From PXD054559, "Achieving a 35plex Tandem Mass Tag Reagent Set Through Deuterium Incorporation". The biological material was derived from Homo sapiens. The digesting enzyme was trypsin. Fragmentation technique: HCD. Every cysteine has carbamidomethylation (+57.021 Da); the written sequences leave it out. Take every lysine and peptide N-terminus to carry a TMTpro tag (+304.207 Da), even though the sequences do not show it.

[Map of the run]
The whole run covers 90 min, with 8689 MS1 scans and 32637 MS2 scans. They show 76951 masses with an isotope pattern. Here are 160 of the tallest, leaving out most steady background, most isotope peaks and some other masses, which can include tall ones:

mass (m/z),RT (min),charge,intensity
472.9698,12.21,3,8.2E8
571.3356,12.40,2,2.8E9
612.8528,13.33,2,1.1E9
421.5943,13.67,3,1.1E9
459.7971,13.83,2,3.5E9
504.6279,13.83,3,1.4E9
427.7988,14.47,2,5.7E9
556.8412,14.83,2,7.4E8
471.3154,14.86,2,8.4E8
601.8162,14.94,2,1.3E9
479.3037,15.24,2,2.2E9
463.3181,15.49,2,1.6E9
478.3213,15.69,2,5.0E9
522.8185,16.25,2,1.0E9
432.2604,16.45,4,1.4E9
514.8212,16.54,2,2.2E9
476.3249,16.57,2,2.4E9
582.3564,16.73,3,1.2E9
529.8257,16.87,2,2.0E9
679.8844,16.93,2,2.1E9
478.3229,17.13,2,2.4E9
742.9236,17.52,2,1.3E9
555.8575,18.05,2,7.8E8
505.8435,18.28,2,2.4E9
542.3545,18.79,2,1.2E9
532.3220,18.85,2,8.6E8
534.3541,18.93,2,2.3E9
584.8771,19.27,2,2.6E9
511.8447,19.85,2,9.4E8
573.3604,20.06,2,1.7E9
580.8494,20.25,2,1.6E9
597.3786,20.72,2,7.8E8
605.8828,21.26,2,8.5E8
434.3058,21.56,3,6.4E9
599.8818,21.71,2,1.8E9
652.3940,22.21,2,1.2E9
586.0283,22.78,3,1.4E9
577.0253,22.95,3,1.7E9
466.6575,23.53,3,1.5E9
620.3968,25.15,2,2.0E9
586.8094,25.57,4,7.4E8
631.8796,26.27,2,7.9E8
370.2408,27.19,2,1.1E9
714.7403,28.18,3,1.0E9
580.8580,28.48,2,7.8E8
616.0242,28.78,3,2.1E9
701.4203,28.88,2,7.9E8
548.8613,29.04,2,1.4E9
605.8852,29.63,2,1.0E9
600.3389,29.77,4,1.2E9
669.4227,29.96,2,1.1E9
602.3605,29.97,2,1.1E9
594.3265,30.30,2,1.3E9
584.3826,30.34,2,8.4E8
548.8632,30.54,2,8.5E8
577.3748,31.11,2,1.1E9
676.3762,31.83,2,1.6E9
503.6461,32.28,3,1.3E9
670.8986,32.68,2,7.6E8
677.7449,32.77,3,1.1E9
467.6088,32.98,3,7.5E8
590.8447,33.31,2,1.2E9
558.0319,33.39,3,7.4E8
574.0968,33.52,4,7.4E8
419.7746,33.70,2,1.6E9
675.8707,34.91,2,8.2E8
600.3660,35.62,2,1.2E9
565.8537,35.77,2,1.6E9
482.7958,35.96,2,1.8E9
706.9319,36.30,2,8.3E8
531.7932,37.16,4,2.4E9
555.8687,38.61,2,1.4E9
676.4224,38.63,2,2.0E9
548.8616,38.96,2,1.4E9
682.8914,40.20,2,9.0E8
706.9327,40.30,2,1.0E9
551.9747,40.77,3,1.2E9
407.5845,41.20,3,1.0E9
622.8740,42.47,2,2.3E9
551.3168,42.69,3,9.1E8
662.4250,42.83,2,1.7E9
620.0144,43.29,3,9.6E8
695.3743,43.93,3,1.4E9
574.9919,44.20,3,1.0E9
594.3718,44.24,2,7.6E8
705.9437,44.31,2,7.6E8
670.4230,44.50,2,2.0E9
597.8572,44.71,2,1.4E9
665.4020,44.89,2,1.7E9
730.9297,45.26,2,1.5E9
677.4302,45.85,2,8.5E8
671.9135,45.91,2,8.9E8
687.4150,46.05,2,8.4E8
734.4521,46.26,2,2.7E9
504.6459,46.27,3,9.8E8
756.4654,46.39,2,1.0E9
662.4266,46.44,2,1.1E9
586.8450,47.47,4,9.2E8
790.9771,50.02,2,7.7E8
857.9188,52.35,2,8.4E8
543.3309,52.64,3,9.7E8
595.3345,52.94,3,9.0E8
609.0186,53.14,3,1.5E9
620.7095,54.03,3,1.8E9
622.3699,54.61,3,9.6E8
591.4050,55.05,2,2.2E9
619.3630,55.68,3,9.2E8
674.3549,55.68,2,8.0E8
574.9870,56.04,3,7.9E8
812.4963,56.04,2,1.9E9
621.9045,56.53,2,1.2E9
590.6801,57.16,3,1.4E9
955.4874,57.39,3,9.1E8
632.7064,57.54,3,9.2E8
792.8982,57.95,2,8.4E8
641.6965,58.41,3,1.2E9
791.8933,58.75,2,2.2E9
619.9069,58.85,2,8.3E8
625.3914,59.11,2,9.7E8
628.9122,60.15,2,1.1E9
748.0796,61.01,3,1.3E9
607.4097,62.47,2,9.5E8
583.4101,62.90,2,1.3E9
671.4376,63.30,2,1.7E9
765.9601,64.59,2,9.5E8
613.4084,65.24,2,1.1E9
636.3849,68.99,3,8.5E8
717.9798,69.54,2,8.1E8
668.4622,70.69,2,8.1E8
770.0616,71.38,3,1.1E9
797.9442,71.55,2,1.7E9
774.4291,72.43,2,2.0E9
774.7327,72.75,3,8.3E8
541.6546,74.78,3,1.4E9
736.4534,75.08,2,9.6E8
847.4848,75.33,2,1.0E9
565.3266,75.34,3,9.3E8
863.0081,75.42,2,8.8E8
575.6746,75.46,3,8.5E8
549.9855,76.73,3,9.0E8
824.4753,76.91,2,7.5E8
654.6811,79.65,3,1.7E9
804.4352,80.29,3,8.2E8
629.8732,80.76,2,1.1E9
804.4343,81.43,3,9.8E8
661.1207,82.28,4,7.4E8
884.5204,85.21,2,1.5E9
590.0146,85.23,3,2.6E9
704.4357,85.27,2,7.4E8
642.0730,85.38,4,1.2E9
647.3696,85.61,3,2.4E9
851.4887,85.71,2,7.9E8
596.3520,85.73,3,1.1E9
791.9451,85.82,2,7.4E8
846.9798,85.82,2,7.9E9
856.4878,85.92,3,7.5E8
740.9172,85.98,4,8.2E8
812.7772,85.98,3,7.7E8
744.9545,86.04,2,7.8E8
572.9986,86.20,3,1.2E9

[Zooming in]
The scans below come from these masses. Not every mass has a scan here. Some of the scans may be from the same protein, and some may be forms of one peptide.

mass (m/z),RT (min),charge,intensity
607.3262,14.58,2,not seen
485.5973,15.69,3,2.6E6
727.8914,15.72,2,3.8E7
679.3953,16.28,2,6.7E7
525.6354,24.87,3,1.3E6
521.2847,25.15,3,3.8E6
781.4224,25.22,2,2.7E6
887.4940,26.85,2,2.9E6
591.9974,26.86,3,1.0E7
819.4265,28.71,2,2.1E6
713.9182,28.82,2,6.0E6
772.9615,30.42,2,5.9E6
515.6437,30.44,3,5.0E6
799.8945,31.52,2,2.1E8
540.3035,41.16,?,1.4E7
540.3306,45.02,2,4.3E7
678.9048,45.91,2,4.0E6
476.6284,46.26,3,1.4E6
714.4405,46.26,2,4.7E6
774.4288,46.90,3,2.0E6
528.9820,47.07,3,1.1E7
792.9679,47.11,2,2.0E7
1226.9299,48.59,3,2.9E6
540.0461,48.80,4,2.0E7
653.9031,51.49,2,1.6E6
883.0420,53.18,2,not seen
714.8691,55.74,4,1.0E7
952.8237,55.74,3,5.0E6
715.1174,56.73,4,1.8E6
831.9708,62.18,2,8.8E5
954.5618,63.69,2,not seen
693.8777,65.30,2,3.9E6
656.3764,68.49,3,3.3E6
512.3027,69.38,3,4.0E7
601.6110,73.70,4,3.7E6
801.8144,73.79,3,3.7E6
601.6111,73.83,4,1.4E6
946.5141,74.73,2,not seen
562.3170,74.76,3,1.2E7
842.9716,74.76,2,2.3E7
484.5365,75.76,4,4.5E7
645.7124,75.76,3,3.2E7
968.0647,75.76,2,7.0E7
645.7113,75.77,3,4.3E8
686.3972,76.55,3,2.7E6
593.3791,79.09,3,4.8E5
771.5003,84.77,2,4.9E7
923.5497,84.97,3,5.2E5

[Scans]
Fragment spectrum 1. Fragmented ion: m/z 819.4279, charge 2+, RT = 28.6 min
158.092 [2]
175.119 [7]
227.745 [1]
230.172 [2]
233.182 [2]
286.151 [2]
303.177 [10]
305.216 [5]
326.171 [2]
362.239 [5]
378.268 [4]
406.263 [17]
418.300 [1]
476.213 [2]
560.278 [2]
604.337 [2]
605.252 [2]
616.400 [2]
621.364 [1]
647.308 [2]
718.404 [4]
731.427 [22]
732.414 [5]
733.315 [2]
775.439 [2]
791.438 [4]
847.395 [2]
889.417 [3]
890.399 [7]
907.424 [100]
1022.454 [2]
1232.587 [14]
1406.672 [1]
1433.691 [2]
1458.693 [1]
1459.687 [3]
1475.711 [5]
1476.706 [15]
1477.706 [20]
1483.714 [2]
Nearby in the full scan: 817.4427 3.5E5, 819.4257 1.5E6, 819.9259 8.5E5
Assignments: y1-NH3 158.092, y1 175.119, y2-NH3 286.151, y2 303.177, tag ion 305.216, int. PLD 326.171, a1 378.268, b1 406.263, int. PYSQ 476.213, y4 560.278, int. PYSQE 605.252, b3 616.400, y5 647.308, b4 731.427, int. PYSQEQ 733.315, y7-H2O 889.417, y7-NH3 890.399, y7 907.424, y8 1022.454, y10 1232.587
Best hit: TPLDPYSQEQR, 0.99

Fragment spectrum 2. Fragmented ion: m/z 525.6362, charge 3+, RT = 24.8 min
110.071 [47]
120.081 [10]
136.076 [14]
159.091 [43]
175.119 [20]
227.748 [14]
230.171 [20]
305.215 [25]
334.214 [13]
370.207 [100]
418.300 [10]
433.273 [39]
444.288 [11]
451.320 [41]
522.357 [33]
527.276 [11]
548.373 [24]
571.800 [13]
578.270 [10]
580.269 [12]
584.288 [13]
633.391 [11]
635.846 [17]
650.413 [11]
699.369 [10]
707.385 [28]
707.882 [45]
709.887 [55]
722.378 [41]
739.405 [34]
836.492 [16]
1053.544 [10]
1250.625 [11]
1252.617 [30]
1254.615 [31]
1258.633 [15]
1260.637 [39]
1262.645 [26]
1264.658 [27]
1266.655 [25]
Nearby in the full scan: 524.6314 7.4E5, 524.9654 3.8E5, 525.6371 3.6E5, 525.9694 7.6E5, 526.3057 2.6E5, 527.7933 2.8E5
Assignments: Imm-Y 136.076, Imm-W 159.091, tag ion 305.215, b3++ 370.207, y1 451.320, y2 522.357, b5++ 527.276, y3-NH3 633.391, y3 650.413, b3-NH3 722.378, b3 739.405, y4 836.492, b5 1053.544
Best hit: RYDWQAK, 0.95

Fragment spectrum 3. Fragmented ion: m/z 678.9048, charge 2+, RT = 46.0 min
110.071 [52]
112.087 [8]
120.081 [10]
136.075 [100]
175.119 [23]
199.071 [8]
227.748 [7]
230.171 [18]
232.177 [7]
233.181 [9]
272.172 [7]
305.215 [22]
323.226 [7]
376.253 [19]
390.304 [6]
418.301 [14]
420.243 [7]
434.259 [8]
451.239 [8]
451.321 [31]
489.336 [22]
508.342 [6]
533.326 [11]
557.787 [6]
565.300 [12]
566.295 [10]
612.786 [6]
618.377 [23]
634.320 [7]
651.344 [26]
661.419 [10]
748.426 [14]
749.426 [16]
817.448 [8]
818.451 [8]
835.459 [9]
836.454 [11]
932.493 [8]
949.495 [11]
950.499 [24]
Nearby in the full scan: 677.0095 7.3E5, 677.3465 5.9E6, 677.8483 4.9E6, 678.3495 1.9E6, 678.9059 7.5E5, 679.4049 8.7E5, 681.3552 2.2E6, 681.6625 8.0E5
Assignments: no assignments
Best hit: none found

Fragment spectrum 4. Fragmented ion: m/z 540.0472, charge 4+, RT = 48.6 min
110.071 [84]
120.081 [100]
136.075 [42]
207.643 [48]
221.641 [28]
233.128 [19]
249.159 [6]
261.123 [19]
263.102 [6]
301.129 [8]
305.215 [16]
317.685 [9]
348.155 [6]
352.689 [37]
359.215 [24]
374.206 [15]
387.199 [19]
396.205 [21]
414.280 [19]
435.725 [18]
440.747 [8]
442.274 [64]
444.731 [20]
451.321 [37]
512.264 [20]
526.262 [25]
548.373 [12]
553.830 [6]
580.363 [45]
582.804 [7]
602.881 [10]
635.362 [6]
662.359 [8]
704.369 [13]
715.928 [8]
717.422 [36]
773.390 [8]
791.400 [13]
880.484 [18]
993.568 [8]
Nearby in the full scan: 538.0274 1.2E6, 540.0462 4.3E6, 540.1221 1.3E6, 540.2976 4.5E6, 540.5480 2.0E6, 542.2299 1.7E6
Assignments: Imm-H 110.071, Imm-F 120.081, Imm-Y 136.075, b1++ 221.641, int. PY-CO 233.128, int. PY 261.123, int. FD 263.102, int. YH 301.129, tag ion 305.215, int. SPY 348.155, b3++ 352.689, y3++ 359.215, int. PYL 374.206, b4-H2O++ 387.199, b4++ 396.205, a1 414.280, b5-H2O++ 435.725, y4++ 440.747, b1 442.274, b5++ 444.731, y1 451.321, b6++ 526.262, y6++ 553.830, y2 580.363, b7++ 582.804, y7++ 635.362, b3 704.369, y3 717.422, b4-H2O 773.390, b4 791.400, y4 880.484, y5 993.568
Best hit: HFDSPYLLYHEK, 0.99

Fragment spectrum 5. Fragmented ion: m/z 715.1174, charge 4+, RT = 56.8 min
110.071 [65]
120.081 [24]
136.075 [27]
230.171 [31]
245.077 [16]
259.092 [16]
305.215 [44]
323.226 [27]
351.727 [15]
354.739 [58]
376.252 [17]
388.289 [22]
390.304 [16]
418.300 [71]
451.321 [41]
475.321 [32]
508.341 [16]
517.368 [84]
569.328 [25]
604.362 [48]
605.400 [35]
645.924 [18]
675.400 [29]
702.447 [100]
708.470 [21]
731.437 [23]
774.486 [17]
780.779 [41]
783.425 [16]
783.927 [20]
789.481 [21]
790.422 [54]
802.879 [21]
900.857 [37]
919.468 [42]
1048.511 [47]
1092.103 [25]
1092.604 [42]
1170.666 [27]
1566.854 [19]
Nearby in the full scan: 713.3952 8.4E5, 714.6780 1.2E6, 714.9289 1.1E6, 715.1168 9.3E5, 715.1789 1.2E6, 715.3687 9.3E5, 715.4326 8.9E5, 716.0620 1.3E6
Assignments: Imm-H 110.071, Imm-Y 136.075, int. DE 245.077, int. EE 259.092, tag ion 305.215, y4++ 351.727, b1 376.252, y1 451.321, b2 475.321, y2 508.341, b3 604.362, y3 605.400, b4 675.400, y4 702.447, y5 789.481, b5 790.422, b6 919.468, b7 1048.511
Best hit: AVEADEELTVAYGYDHSPPGK selected as M+1, 0.99

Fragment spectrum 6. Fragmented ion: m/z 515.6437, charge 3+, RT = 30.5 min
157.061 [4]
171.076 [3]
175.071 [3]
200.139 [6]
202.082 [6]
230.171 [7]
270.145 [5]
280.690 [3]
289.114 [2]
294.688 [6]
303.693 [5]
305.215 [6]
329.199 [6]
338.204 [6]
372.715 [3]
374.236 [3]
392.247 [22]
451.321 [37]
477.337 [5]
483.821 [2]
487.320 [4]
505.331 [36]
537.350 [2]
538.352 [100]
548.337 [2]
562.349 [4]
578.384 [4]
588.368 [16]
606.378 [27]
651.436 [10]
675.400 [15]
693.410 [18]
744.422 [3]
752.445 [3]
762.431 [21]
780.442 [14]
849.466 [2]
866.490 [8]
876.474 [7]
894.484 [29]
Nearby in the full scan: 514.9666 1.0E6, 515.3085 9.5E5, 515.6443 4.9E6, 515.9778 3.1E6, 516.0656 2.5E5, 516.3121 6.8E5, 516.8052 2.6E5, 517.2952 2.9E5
Assignments: int. SS-H2O 157.061, int. SS 175.071, int. SN 202.082, int. SSN 289.114, tag ion 305.215, y4-H2O++ 374.236, b1 392.247, y1 451.321, a2 477.337, b2-H2O 487.320, b2 505.331, y2 538.352, a3 578.384, b3-H2O 588.368, b3 606.378, y3 651.436, b4-H2O 675.400, b4 693.410, a5 752.445, b5-H2O 762.431, b5 780.442, a6 866.490, b6-H2O 876.474, b6 894.484
Best hit: SLTSSNISK, 0.99

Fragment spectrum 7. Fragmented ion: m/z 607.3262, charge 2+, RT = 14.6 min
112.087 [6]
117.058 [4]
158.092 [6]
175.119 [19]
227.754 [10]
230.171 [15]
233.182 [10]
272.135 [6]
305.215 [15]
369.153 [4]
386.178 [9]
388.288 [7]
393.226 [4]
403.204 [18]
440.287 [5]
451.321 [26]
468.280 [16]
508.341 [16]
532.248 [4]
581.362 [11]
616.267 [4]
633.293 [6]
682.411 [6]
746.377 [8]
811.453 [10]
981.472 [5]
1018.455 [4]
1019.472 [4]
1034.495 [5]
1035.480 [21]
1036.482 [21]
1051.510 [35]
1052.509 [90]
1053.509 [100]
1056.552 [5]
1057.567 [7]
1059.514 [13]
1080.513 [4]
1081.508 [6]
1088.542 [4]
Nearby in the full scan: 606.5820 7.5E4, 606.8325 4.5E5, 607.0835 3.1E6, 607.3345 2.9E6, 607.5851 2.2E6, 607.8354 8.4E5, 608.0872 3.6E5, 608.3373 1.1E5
Assignments: Imm-R-NH3 112.087, y1-NH3 158.092, y1 175.119, y2-NH3 272.135, tag ion 305.215, y3-NH3 386.178, y3 403.204, a1 440.287, b1 468.280, y4 532.248, b2 581.362, y5-NH3 616.267, y5 633.293, b3 682.411, y6 746.377, b4 811.453
Best hit: YITENNR, 0.99

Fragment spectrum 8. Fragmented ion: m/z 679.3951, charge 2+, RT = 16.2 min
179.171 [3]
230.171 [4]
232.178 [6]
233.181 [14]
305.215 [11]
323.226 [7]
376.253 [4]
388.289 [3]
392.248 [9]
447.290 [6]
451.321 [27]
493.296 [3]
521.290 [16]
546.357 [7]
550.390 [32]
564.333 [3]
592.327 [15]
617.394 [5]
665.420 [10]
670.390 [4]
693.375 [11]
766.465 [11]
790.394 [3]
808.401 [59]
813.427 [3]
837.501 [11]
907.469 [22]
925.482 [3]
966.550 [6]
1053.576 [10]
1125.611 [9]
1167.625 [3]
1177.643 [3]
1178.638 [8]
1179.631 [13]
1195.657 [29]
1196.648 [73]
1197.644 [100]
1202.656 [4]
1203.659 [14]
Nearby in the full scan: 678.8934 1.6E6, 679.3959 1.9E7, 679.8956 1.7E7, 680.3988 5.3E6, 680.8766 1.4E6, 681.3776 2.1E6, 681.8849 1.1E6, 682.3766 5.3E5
Assignments: tag ion 305.215, b1 392.248, y1 451.321, a2 493.296, b2 521.290, y2 550.390, a3 564.333, b3 592.327, y3 665.420, prec-H2O++ 670.390, b4 693.375, y4 766.465, b5-H2O 790.394, b5 808.401, y5 837.501, b6 907.469, y6 966.550
Best hit: SEATDVK, 0.99

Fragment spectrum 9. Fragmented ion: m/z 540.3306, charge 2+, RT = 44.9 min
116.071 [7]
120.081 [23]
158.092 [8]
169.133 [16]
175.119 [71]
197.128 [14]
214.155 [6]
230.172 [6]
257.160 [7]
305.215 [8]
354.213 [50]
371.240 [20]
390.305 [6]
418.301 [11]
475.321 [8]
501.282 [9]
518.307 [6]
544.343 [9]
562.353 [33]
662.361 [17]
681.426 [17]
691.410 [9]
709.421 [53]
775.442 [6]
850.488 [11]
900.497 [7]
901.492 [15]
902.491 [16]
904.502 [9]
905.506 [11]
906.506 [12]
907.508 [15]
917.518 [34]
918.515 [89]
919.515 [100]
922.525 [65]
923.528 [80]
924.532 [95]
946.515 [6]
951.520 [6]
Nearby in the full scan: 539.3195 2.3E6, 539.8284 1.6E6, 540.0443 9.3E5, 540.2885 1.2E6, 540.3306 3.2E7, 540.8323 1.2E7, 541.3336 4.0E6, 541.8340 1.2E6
Assignments: Imm-F 120.081, y1-NH3 158.092, y1 175.119, y2-NH3 257.160, tag ion 305.215, y3-NH3 354.213, y3 371.240, a1 390.305, b1 418.301, b2 475.321, y4-NH3 501.282, y4 518.307, b3-H2O 544.343, b3 562.353, y6 662.361, a4 681.426, b4-H2O 691.410, b4 709.421
Best hit: LGSFPVR, 0.98

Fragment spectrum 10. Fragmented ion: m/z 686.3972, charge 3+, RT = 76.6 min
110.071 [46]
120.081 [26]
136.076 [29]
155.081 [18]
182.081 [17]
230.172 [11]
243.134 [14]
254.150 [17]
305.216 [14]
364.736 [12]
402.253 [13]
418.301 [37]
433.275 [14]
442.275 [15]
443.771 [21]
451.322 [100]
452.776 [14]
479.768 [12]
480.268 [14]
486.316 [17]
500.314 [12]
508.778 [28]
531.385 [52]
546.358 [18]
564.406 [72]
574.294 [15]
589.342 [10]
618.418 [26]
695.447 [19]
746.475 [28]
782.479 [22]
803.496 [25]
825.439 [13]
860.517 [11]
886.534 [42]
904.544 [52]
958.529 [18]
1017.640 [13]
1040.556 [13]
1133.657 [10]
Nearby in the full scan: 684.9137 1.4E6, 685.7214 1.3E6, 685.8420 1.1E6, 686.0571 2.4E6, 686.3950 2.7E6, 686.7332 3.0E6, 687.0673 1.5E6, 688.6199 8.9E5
Assignments: int. IE 243.134, tag ion 305.216, b1 418.301, y1 451.322, b2 531.385, y2 564.406, b3 618.418, y3 695.447, b4 746.475, y4 782.479, b5 803.496, b6-H2O 886.534, b6 904.544, y6 1040.556
Best hit: LISQGTIEESMLK, 0.99

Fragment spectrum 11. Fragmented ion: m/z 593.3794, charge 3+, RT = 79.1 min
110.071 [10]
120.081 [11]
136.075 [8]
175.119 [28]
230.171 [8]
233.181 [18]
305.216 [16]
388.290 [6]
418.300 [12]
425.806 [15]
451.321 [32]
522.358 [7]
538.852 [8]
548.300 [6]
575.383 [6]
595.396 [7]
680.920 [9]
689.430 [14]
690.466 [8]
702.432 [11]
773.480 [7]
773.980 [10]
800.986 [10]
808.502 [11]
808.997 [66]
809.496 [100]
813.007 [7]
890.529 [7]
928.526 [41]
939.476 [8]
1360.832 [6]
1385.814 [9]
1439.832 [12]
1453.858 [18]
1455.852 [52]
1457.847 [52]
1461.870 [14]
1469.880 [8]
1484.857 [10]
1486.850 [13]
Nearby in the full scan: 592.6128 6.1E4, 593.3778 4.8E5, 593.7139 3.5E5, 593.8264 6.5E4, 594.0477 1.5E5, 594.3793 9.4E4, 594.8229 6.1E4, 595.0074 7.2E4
Assignments: y1 175.119, tag ion 305.216, b1 418.300, b2++ 425.806, b4++ 538.852, b5++ 595.396, y9++ 680.920, b7++ 689.430, y6 702.432, y8 928.526, y9 1360.832
Best hit: LKPELMGLIR, 0.99

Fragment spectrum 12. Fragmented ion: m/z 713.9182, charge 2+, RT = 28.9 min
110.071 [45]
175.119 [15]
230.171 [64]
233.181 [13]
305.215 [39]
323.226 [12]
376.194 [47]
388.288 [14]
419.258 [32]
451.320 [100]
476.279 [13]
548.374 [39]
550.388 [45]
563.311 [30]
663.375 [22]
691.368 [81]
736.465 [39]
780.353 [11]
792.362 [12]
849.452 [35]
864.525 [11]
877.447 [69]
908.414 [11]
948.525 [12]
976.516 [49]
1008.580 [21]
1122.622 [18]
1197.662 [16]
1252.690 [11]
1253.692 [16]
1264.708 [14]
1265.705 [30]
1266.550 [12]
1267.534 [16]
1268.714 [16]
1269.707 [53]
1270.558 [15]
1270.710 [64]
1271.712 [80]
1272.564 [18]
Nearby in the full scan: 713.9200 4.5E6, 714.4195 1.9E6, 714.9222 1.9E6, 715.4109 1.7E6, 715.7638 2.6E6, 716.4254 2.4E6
Assignments: tag ion 305.215, b1 419.258, y1 451.320, b2 476.279, y2 550.388, b3 563.311, a4 663.375, b4 691.368, y3 736.465, a5 849.452, y4 864.525, b5 877.447, a6 948.525, b6 976.516, y6 1008.580
Best hit: NGSQWVK, 0.99

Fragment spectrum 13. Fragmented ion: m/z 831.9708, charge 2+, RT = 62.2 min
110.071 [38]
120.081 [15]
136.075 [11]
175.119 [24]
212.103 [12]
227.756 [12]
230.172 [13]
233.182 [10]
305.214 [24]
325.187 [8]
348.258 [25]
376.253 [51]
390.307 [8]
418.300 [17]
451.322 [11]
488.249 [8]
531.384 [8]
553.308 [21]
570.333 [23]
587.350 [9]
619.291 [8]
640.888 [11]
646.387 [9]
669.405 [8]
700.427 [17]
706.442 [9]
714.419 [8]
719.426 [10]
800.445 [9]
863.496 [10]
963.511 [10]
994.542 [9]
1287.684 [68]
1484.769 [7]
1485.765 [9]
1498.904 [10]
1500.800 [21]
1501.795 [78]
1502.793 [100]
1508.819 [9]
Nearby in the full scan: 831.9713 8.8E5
Assignments: Imm-Y 136.075, y1 175.119, tag ion 305.214, int. PNL 325.187, a1 348.258, b1 376.253, int. PNLY 488.249, y5-NH3 553.308, y5 570.333, b3 587.350, int. PNLYM 619.291, y6 669.405, b4 700.427, y7 800.445, b5 863.496, y8 963.511, b6 994.542, y11 1287.684
Best hit: APNLYMVPQGIR, 0.99

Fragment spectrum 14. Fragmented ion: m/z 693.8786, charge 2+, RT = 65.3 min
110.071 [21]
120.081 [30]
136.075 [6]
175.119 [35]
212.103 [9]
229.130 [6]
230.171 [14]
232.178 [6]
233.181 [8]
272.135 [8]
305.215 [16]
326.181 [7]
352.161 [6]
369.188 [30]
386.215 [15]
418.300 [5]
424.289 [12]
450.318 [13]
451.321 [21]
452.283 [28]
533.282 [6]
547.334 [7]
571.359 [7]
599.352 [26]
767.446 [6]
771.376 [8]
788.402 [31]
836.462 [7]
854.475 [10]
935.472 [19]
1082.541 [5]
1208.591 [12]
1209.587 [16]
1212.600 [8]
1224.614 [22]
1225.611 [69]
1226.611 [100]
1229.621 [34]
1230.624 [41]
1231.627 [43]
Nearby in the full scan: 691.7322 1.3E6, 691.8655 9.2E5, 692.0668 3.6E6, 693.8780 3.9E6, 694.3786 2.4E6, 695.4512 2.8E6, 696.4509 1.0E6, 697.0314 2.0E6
Assignments: Imm-F 120.081, y1 175.119, y2-NH3 272.135, tag ion 305.215, y3-NH3 369.188, y3 386.215, a1 424.289, b1 452.283, y4 533.282, a2 571.359, b2 599.352, b4 767.446, y7-NH3 771.376, y7 788.402, b5-H2O 836.462, b5 854.475, y8 935.472
Best hit: FFPASFPNR, 0.99

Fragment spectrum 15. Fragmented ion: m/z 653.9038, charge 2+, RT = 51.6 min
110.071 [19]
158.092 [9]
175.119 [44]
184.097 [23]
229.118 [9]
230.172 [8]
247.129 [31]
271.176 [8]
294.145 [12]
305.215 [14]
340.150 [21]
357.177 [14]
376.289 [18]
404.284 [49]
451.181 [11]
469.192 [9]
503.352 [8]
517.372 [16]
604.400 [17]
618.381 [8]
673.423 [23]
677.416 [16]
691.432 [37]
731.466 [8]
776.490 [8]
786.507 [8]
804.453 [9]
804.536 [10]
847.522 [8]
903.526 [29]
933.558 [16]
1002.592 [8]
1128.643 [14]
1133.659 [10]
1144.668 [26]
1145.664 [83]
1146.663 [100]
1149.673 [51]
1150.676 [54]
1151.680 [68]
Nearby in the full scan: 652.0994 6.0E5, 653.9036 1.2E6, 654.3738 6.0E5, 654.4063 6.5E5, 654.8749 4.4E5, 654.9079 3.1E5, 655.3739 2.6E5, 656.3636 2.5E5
Assignments: y1-NH3 158.092, y1 175.119, y2-NH3 271.176, tag ion 305.215, a1 376.289, b1 404.284, b2 503.352, b4 677.416, b5 776.490, y8 804.453, b6 847.522, y9 903.526
Best hit: VVSSVATALR, 0.99

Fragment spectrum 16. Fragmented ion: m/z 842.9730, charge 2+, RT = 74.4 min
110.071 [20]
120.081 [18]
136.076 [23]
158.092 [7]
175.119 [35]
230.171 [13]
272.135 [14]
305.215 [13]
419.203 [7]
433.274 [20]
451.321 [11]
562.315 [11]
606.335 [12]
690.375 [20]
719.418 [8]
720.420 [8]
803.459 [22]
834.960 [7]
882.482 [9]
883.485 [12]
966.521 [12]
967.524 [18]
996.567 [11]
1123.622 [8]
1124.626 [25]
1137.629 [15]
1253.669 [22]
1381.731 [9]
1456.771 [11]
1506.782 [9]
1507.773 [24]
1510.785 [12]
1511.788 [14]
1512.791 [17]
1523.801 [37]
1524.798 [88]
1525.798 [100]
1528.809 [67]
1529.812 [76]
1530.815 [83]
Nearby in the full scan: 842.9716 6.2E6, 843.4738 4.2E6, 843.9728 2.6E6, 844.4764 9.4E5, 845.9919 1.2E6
Assignments: Imm-F 120.081, Imm-Y 136.076, y1-NH3 158.092, y1 175.119, y2-NH3 272.135, tag ion 305.215, y3-NH3 419.203, b1 433.274, b2 562.315, y5 606.335, b3 690.375, y6 719.418, b4 803.459, y7 882.482, b5 966.521, y9 1123.622
Best hit: QEQLYLGLFNR, 0.99

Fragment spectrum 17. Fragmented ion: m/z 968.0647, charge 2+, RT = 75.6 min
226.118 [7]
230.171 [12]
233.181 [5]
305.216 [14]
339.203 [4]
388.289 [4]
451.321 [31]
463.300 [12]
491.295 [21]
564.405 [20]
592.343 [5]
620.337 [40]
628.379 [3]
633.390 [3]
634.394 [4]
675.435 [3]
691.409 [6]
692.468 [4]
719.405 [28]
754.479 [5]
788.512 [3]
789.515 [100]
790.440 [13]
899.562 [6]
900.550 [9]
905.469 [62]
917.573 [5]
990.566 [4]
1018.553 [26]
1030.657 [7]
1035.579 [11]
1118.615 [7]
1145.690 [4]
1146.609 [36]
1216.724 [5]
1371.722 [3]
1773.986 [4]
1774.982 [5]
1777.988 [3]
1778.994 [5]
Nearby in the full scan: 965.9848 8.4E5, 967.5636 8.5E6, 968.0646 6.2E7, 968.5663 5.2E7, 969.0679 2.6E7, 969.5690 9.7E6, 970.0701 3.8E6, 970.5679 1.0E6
Assignments: int. QP 226.118, tag ion 305.216, int. LQP 339.203, y1 451.321, a1 463.300, b1 491.295, y2 564.405, a2 592.343, b2 620.337, y3-NH3 675.435, a3 691.409, y3 692.468, b3 719.405, y4 789.515, b4 790.440, y5-NH3 900.550, b5 905.469, y5 917.573, b6 1018.553, y6 1030.657, a7 1118.615, y7 1145.690, b7 1146.609, y8 1216.724, b9 1371.722
Best hit: WEVADLQPQLK, 0.99

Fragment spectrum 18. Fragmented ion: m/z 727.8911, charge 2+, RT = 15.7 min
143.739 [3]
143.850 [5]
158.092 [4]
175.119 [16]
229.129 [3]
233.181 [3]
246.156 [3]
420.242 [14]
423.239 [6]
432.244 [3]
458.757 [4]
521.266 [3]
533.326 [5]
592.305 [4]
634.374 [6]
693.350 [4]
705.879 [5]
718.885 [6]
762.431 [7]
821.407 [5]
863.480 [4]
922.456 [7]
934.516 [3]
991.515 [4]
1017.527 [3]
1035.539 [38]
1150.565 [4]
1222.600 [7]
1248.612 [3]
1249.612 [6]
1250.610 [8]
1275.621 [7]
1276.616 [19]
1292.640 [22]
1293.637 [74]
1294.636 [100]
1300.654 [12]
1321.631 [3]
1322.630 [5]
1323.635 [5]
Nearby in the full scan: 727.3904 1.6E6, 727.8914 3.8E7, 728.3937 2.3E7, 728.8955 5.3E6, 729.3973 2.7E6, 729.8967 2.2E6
Assignments: y1-NH3 158.092, y1 175.119, y2-NH3 229.129, y2 246.156, b1 420.242, y5 521.266, b2 533.326, y6 592.305, b3 634.374, y7 693.350, prec-H2O++ 718.885, b4 762.431, y8 821.407, b5 863.480, y9 922.456, b6 934.516, y10-H2O 1017.527, y10 1035.539
Best hit: DLTQTASSTAR, 0.99

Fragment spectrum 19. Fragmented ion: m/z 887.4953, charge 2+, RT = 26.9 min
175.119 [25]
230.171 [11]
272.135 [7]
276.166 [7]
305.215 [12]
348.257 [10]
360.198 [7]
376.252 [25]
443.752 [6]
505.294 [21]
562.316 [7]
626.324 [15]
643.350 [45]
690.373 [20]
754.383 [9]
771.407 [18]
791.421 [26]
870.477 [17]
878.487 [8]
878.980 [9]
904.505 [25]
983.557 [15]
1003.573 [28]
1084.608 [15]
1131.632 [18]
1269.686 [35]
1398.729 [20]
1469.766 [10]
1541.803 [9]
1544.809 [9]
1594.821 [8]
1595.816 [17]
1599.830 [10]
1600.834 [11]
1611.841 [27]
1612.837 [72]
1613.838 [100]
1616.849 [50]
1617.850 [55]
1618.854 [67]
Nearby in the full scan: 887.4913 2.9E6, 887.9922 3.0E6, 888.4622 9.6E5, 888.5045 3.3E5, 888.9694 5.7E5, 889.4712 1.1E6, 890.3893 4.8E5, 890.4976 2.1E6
Assignments: y1 175.119, y2-NH3 272.135, tag ion 305.215, a1 348.257, y3 360.198, b1 376.252, b2 505.294, b3 562.316, y6-NH3 626.324, y6 643.350, b4 690.373, y7-NH3 754.383, y7 771.407, b5 791.421, y8 870.477, prec-H2O++ 878.487, prec-NH3++ 878.980, b6 904.505, y9 983.557, b7 1003.573, y10 1084.608, b8 1131.632, y12 1269.686, y13 1398.729
Best hit: AEGQTLVQPSVANR, 0.99

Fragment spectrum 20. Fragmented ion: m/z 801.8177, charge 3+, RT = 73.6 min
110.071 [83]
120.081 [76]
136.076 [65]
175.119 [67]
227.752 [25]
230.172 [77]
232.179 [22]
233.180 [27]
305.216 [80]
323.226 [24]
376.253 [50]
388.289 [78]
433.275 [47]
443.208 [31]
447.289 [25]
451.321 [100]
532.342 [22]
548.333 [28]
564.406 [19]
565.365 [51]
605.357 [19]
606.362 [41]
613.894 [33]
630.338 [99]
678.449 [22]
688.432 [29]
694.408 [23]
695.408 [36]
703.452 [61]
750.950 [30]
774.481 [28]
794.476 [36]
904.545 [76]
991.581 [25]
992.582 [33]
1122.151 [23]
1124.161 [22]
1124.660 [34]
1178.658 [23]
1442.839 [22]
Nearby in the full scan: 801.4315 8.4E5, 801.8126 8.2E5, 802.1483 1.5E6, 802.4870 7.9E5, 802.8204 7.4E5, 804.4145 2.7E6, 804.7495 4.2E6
Assignments: Imm-F 120.081, tag ion 305.216, b1 376.253, b2 447.289, y1 451.321, b3 548.333, y2 565.365, b6++ 613.894, y3 694.408, b4 695.408, b5 794.476, y5 904.545, y6 991.581
Best hit: AATFVKWSPLENK, 0.90

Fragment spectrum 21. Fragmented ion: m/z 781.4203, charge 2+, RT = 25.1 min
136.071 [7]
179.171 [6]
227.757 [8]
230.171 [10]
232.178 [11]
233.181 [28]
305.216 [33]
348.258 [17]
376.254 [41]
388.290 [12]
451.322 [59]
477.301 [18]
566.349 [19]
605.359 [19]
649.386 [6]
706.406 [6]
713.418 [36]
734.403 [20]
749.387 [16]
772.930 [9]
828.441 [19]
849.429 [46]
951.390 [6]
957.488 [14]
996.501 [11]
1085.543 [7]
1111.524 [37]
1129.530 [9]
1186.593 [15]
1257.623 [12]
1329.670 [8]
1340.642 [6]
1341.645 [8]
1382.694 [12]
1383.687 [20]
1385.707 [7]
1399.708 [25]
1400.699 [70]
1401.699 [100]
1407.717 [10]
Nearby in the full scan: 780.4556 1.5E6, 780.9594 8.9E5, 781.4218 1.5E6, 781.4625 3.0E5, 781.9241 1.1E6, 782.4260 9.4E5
Assignments: tag ion 305.216, a1 348.258, b1 376.254, y1 451.322, b2 477.301, y2 566.349, b3 605.359, a4 706.406, y3 713.418, b4 734.403, y4 828.441, b5 849.429, y5 957.488, b6 996.501, y6 1085.543, b7 1111.524, y7 1186.593
Best hit: ATQEDFDK, 0.99

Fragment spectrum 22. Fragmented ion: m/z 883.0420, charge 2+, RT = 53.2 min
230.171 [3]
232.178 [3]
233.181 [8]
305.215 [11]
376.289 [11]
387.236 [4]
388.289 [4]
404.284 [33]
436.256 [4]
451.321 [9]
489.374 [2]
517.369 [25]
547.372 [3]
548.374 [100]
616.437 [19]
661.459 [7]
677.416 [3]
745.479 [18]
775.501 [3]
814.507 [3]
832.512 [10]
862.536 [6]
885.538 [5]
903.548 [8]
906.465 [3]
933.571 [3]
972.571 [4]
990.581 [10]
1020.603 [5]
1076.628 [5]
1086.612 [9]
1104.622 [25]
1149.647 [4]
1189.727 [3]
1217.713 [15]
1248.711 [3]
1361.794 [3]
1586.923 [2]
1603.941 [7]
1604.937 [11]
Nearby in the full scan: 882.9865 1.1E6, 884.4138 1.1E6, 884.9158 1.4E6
Assignments: tag ion 305.215, a1 376.289, b1 404.284, y1 451.321, a2 489.374, b2 517.369, y2 548.374, b3 616.437, y3 661.459, b4 745.479, y4 775.501, b5-H2O 814.507, b5 832.512, y5 862.536, b6-H2O 885.538, b6 903.548, y6 933.571, b7-H2O 972.571, b7 990.581, y7 1020.603, a8 1076.628, b8-H2O 1086.612, b8 1104.622, y8 1149.647, b9 1217.713, y9 1248.711, y10 1361.794
Best hit: VIVESASNIPK, 0.99

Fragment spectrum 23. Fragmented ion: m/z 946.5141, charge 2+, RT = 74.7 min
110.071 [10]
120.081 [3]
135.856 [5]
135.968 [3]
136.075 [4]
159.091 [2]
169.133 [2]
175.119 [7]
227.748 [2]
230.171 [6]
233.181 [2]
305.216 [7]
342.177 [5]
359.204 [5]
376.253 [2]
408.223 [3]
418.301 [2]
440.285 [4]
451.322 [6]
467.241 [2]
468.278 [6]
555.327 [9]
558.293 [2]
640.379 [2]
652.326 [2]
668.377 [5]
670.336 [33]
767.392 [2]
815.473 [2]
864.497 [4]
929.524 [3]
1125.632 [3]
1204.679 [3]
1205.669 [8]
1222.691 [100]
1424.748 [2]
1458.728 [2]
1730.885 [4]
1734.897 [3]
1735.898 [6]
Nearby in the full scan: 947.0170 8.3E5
Assignments: Imm-F 120.081, Imm-Y 136.075, y1 175.119, tag ion 305.216, y3-NH3 342.177, y3 359.204, int. PPVN 408.223, a1 440.285, b1 468.278, y5 555.327, b3-H2O 652.326, int. PPVNFL 668.377, b3 670.336, b4 767.392, y7 815.473, y8 929.524, y10 1125.632, y11-H2O 1204.679, y11-NH3 1205.669, y11 1222.691, y13 1424.748
Best hit: YSDPPVNFLPVPSR, 0.99

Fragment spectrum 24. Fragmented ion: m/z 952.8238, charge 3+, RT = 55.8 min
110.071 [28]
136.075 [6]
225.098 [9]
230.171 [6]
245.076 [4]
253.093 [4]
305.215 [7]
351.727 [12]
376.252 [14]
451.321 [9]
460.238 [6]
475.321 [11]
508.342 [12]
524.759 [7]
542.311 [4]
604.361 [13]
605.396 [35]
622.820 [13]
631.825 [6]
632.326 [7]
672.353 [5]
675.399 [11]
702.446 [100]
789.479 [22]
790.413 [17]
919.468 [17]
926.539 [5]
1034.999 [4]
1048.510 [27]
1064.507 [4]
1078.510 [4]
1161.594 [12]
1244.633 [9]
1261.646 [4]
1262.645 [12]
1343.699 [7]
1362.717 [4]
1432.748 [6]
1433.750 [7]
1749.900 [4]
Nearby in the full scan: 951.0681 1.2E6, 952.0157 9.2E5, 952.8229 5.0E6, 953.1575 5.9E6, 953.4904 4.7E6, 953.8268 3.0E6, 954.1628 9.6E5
Assignments: Imm-H 110.071, Imm-Y 136.075, int. HS 225.098, int. DE 245.076, int. DH 253.093, tag ion 305.215, y4++ 351.727, b1 376.252, y1 451.321, b2 475.321, y2 508.342, b3 604.361, y3 605.396, y9-NH3++ 622.820, b4 675.399, y4 702.446, y5 789.479, b6 919.468, y6 926.539, b7 1048.510, b8 1161.594, b9-H2O 1244.633, y9 1261.646, b9 1262.645, b10-H2O 1343.699, b11 1432.748, b11 isotope 1433.750
Best hit: AVEADEELTVAYGYDHSPPGK, 0.99

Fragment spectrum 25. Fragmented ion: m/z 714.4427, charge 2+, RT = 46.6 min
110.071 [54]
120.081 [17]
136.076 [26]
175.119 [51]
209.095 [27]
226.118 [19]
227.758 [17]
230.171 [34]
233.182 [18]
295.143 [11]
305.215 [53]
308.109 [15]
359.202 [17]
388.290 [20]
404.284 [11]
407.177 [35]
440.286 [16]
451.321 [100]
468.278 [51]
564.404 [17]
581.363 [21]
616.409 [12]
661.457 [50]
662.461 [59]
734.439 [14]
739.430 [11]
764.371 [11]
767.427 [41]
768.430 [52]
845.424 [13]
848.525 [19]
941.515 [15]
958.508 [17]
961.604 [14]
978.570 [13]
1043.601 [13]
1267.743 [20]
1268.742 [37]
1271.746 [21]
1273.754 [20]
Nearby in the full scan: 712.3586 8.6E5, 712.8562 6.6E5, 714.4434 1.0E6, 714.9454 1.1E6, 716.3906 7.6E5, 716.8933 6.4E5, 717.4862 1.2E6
Assignments: Imm-Y 136.076, tag ion 305.215, a1 440.286, y1 451.321, b1 468.278, y2 564.404, b2 581.363, y3 661.457, a4 739.430, b4 767.427
Best hit: YLGEPIK, 0.95

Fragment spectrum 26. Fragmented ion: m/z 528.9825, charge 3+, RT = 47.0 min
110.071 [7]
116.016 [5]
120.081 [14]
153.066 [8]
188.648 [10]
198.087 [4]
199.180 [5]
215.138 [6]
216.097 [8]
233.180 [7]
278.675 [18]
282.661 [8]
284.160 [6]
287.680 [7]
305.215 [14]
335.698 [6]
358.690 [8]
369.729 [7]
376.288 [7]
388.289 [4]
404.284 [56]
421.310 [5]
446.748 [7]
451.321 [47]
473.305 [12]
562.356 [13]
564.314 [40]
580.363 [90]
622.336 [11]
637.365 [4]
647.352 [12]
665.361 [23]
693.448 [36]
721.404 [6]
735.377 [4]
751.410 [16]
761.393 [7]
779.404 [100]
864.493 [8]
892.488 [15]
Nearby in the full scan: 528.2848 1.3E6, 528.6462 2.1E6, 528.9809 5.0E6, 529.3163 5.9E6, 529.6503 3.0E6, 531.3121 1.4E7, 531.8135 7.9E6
Assignments: int. TN-H2O 198.087, int. TN 216.097, tag ion 305.215, a1 376.288, b1 404.284, y1 451.321, y2-H2O 562.356, b2 564.314, y2 580.363, a3 637.365, b3-H2O 647.352, b3 665.361, y3 693.448, a4 751.410, b4-H2O 761.393, b4 779.404, a5 864.493, b5 892.488
Best hit: VCTNIIEK, 0.99

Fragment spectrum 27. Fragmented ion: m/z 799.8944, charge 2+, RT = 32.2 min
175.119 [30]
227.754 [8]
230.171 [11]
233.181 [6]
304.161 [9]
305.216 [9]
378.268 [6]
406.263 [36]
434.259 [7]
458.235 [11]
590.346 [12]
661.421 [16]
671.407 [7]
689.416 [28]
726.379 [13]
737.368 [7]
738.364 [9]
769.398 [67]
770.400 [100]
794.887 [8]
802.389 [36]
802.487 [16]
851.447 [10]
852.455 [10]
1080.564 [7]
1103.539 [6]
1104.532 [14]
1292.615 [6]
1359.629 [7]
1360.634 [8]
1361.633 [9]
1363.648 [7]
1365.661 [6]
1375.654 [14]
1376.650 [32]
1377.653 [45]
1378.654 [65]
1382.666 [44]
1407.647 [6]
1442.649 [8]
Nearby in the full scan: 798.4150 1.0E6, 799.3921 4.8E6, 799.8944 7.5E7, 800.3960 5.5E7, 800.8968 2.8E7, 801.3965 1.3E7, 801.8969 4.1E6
Assignments: no assignments
Best hit: no reliable match

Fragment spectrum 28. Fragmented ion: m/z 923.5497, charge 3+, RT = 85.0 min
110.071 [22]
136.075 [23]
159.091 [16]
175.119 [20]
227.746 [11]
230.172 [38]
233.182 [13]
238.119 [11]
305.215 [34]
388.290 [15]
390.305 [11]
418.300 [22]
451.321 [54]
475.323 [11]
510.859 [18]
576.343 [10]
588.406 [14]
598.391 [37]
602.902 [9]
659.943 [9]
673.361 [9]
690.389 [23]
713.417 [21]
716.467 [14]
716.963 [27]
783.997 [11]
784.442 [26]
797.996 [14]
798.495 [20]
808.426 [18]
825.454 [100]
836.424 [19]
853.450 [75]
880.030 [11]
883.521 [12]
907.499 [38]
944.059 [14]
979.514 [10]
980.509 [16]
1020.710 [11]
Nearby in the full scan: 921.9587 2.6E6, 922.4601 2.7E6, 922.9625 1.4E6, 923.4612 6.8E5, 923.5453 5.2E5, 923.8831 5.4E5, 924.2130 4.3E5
Assignments: Imm-Y 136.075, tag ion 305.215, a1 390.305, b1 418.300, y1 451.321, b2 475.323, b4++ 510.859, b3 588.406, y2 598.391, b6++ 602.902, y3 713.417, b8++ 716.467, b9++ 797.996, b9++ isotope 798.495, y5 883.521, b4 1020.710
Best hit: LGIKPSINYYQVADFK, 0.90

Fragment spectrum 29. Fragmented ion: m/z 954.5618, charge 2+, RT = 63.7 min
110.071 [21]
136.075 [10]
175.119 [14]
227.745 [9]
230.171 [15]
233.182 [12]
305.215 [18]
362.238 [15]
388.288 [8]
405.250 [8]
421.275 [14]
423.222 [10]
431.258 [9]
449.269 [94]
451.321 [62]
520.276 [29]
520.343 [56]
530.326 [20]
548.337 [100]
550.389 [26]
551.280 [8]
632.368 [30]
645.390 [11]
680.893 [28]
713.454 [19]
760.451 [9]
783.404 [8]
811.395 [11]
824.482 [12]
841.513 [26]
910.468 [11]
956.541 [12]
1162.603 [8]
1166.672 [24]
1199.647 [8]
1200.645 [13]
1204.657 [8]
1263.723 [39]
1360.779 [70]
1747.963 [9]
Assignments: Imm-Y 136.075, tag ion 305.215, b1 362.238, int. PPPL 405.250, a2 421.275, int. PPLD 423.222, b2-H2O 431.258, b2 449.269, y1 451.321, int. PPPLD 520.276, a3 520.343, b3-H2O 530.326, b3 548.337, y2 550.389, int. PPLDQ 551.280, y8++ 632.368, b4 645.390, y9++ 680.893, y3 713.454, y4-NH3 824.482, y4 841.513, y5 956.541, y7 1166.672, y8 1263.723, y9 1360.779
Best hit: GSVPPPLDQYVK, 0.99

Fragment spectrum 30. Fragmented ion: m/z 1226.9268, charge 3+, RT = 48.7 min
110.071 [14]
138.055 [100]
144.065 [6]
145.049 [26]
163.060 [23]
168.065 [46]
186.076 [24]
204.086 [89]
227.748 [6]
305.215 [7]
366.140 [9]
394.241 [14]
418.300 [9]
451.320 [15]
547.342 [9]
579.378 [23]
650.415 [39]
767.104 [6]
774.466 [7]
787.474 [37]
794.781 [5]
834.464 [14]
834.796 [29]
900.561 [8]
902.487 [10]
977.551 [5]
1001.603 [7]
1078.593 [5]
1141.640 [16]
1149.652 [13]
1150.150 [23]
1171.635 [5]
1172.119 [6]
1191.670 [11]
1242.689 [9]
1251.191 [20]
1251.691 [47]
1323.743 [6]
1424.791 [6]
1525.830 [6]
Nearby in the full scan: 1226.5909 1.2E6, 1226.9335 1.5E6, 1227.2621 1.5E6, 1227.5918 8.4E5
Assignments: Imm-H 110.071, ox HexNAc fragment 138.055, ox HexNAc fragment 144.065, ox HexNAc-2H2O 168.065, ox HexNAc-H2O 186.076, ox HexNAc 204.086, tag ion 305.215, ox HexHexNAc 366.140, y4++ 394.241, b1 418.300, y1 451.320, b2 547.342, y2 579.378, y3 650.415, b4 774.466, y4 787.474, Y1+++ 834.464, Y1+++ isotope 834.796, y5 900.561, y6 1001.603, Y0++ 1149.652, Y0++ isotope 1150.150, Y1++ 1251.191, Y1++ isotope 1251.691
Best hit: LEN[Glycan:HexNAc2Hex6]ITTGTYTIHAQK selected as M+2, 0.90

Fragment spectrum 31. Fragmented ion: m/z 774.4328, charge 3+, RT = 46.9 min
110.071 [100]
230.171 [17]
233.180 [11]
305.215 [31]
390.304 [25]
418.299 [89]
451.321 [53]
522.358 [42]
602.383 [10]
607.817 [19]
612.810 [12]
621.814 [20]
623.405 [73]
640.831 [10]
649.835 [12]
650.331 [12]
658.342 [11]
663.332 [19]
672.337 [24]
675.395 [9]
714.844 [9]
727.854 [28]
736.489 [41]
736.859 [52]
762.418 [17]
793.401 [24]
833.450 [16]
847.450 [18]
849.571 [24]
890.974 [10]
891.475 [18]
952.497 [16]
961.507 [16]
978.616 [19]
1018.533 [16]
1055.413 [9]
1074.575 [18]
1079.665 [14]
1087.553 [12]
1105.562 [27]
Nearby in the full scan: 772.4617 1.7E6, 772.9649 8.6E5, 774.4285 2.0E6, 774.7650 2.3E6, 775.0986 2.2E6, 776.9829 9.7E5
Assignments: Imm-H 110.071, tag ion 305.215, a1 390.304, b1 418.299, y1 451.321, y2 522.358, b3 602.383, b9-H2O++ 612.810, b9++ 621.814, y3 623.405, b10-H2O++ 663.332, b10++ 672.337, b11-H2O++ 727.854, y4 736.489, b11++ 736.859, b4 762.418, b12++ 793.401, b5 833.450, y5 849.571, y15++ 952.497, b6 961.507, y6 978.616, b7 1018.533, y7 1079.665, b8-H2O 1087.553, b8 1105.562
Best hit: LPSCAQGSHTELLTAK, 0.99

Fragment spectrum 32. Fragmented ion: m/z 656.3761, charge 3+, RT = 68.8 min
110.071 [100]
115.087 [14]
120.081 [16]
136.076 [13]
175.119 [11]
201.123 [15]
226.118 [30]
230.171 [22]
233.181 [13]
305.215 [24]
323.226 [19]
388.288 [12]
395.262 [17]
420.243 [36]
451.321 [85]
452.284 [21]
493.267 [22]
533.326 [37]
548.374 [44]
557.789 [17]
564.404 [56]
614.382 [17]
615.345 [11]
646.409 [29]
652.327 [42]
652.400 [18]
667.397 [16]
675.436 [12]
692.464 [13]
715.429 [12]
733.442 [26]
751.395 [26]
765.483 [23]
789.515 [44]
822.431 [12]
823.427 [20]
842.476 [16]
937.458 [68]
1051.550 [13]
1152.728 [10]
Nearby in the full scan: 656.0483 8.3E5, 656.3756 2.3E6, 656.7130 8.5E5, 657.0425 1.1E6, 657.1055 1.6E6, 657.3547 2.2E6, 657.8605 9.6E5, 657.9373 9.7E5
Relative to scan 17, the neutral mass is about 31.99 Da heavier. Shared peaks include that scan's y1, y2, y3 and y4. Moved by the same mass: scan 17's b2 to 652.327, b3 to 751.395, b4 to 822.431, b5 to 937.458.
Assignments: tag ion 305.215, y4++ 395.262, y1 451.321, y2 564.404, b2 652.327, y3-NH3 675.436, y3 692.464, b3 751.395, y4 789.515, b4 822.431, b5 937.458
Best hit: W[Dioxidation]EVADLQPQLK, 0.90

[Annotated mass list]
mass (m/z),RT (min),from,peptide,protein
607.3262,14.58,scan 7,YITENNR,ELMO3
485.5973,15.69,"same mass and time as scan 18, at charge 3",DLTQTASSTAR,MYOF
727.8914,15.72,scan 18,DLTQTASSTAR,MYOF
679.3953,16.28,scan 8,SEATDVK,MYOF
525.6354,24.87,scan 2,RYDWQAK,DHX57
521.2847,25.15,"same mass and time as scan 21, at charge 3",ATQEDFDK,ELMO3
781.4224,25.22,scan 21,ATQEDFDK,ELMO3
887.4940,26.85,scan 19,AEGQTLVQPSVANR,PKP4
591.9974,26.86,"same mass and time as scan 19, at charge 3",AEGQTLVQPSVANR,PKP4
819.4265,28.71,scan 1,TPLDPYSQEQR,ELMO3
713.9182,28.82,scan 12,NGSQWVK,ARPC1A
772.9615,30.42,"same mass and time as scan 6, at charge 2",SLTSSNISK,NUP133
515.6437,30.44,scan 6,SLTSSNISK,NUP133
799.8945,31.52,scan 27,unknown,-
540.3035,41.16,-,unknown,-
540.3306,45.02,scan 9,LGSFPVR,NUP133
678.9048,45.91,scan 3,unknown,-
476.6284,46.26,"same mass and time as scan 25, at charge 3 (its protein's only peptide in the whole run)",YLGEPIK,GLB1L2 (rests on one peptide)
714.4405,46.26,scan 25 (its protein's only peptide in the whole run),YLGEPIK,GLB1L2 (rests on one peptide)
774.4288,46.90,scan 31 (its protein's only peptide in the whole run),LPSCAQGSHTELLTAK,BCAR3 (rests on one peptide)
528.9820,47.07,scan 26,VCTNIIEK,MYOF
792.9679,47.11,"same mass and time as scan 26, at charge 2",VCTNIIEK,MYOF
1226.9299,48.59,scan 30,LEN[Glycan:HexNAc2Hex6]ITTGTYTIHAQK selected as M+2,NOMO1 (or a close relative)
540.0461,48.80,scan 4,HFDSPYLLYHEK,DHX57
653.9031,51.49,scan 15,VVSSVATALR,PKP4
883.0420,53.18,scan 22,VIVESASNIPK,MYOF
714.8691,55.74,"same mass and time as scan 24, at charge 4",AVEADEELTVAYGYDHSPPGK,SETD7
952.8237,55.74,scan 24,AVEADEELTVAYGYDHSPPGK,SETD7
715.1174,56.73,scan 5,AVEADEELTVAYGYDHSPPGK selected as M+1,SETD7
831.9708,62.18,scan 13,APNLYMVPQGIR,MYOF
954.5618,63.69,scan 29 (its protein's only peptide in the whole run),GSVPPPLDQYVK,CLPTM1 (rests on one peptide)
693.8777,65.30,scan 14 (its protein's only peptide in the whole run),FFPASFPNR,HM13 (rests on one peptide)
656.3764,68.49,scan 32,W[Dioxidation]EVADLQPQLK,UQCRC2
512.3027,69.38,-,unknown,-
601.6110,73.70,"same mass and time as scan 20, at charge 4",AATFVKWSPLENK,ARPC1A
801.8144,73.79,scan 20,AATFVKWSPLENK,ARPC1A
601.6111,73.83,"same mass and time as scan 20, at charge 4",AATFVKWSPLENK,ARPC1A
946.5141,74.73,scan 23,YSDPPVNFLPVPSR,DHX57
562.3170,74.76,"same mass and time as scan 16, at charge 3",QEQLYLGLFNR,SMARCAD1
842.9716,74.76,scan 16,QEQLYLGLFNR,SMARCAD1
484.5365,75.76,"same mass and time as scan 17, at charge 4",WEVADLQPQLK,UQCRC2
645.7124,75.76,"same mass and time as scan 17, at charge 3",WEVADLQPQLK,UQCRC2
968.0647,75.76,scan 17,WEVADLQPQLK,UQCRC2
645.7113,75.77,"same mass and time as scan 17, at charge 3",WEVADLQPQLK,UQCRC2
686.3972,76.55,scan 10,LISQGTIEESMLK,SMARCAD1
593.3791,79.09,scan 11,LKPELMGLIR,ELMO3
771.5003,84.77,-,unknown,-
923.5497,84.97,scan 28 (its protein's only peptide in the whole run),LGIKPSINYYQVADFK,RNASET2 (rests on one peptide)

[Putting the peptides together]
- Scans 1, 7, 11 and 21: 4 peptides of Engulfment and cell motility protein 3 (ELMO3, Q96BJ8). These scans cover residues 60-66, 299-309, 459-466 and 527-536 of its 720 residues.
- Scans 2, 4 and 23: 3 peptides of Putative ATP-dependent RNA helicase DHX57 (DHX57, Q6P158). These scans cover residues 432-445, 506-512 and 1275-1286 of its 1386 residues.
- Scans 6 and 9: 2 peptides of Nuclear pore complex protein Nup133 (NUP133, Q8WUM0). These scans cover residues 288-296 and 624-630 of its 1156 residues.
- Scans 8, 13, 18, 22 and 26: 5 peptides of Myoferlin (MYOF, Q9NZM1). These scans cover residues 4-14, 408-415, 742-748, 1030-1040 and 1287-1298 of its 2061 residues.
- Scans 10 and 16: 2 peptides of SWI/SNF-related matrix-associated actin-dependent regulator of chromatin subfamily A containing DEAD/H box 1 (SMARCAD1, Q9H4L7). These scans cover residues 747-757 and 977-989 of its 1026 residues.
- Scans 12 and 20: 2 peptides of Actin-related protein 2/3 complex subunit 1A (ARPC1A, Q92747). These scans cover residues 38-44 and 98-110 of its 370 residues.
- Scans 15 and 19: 2 peptides of Plakophilin-4 (PKP4, Q99569). These scans cover residues 194-207 and 888-897 of its 1192 residues.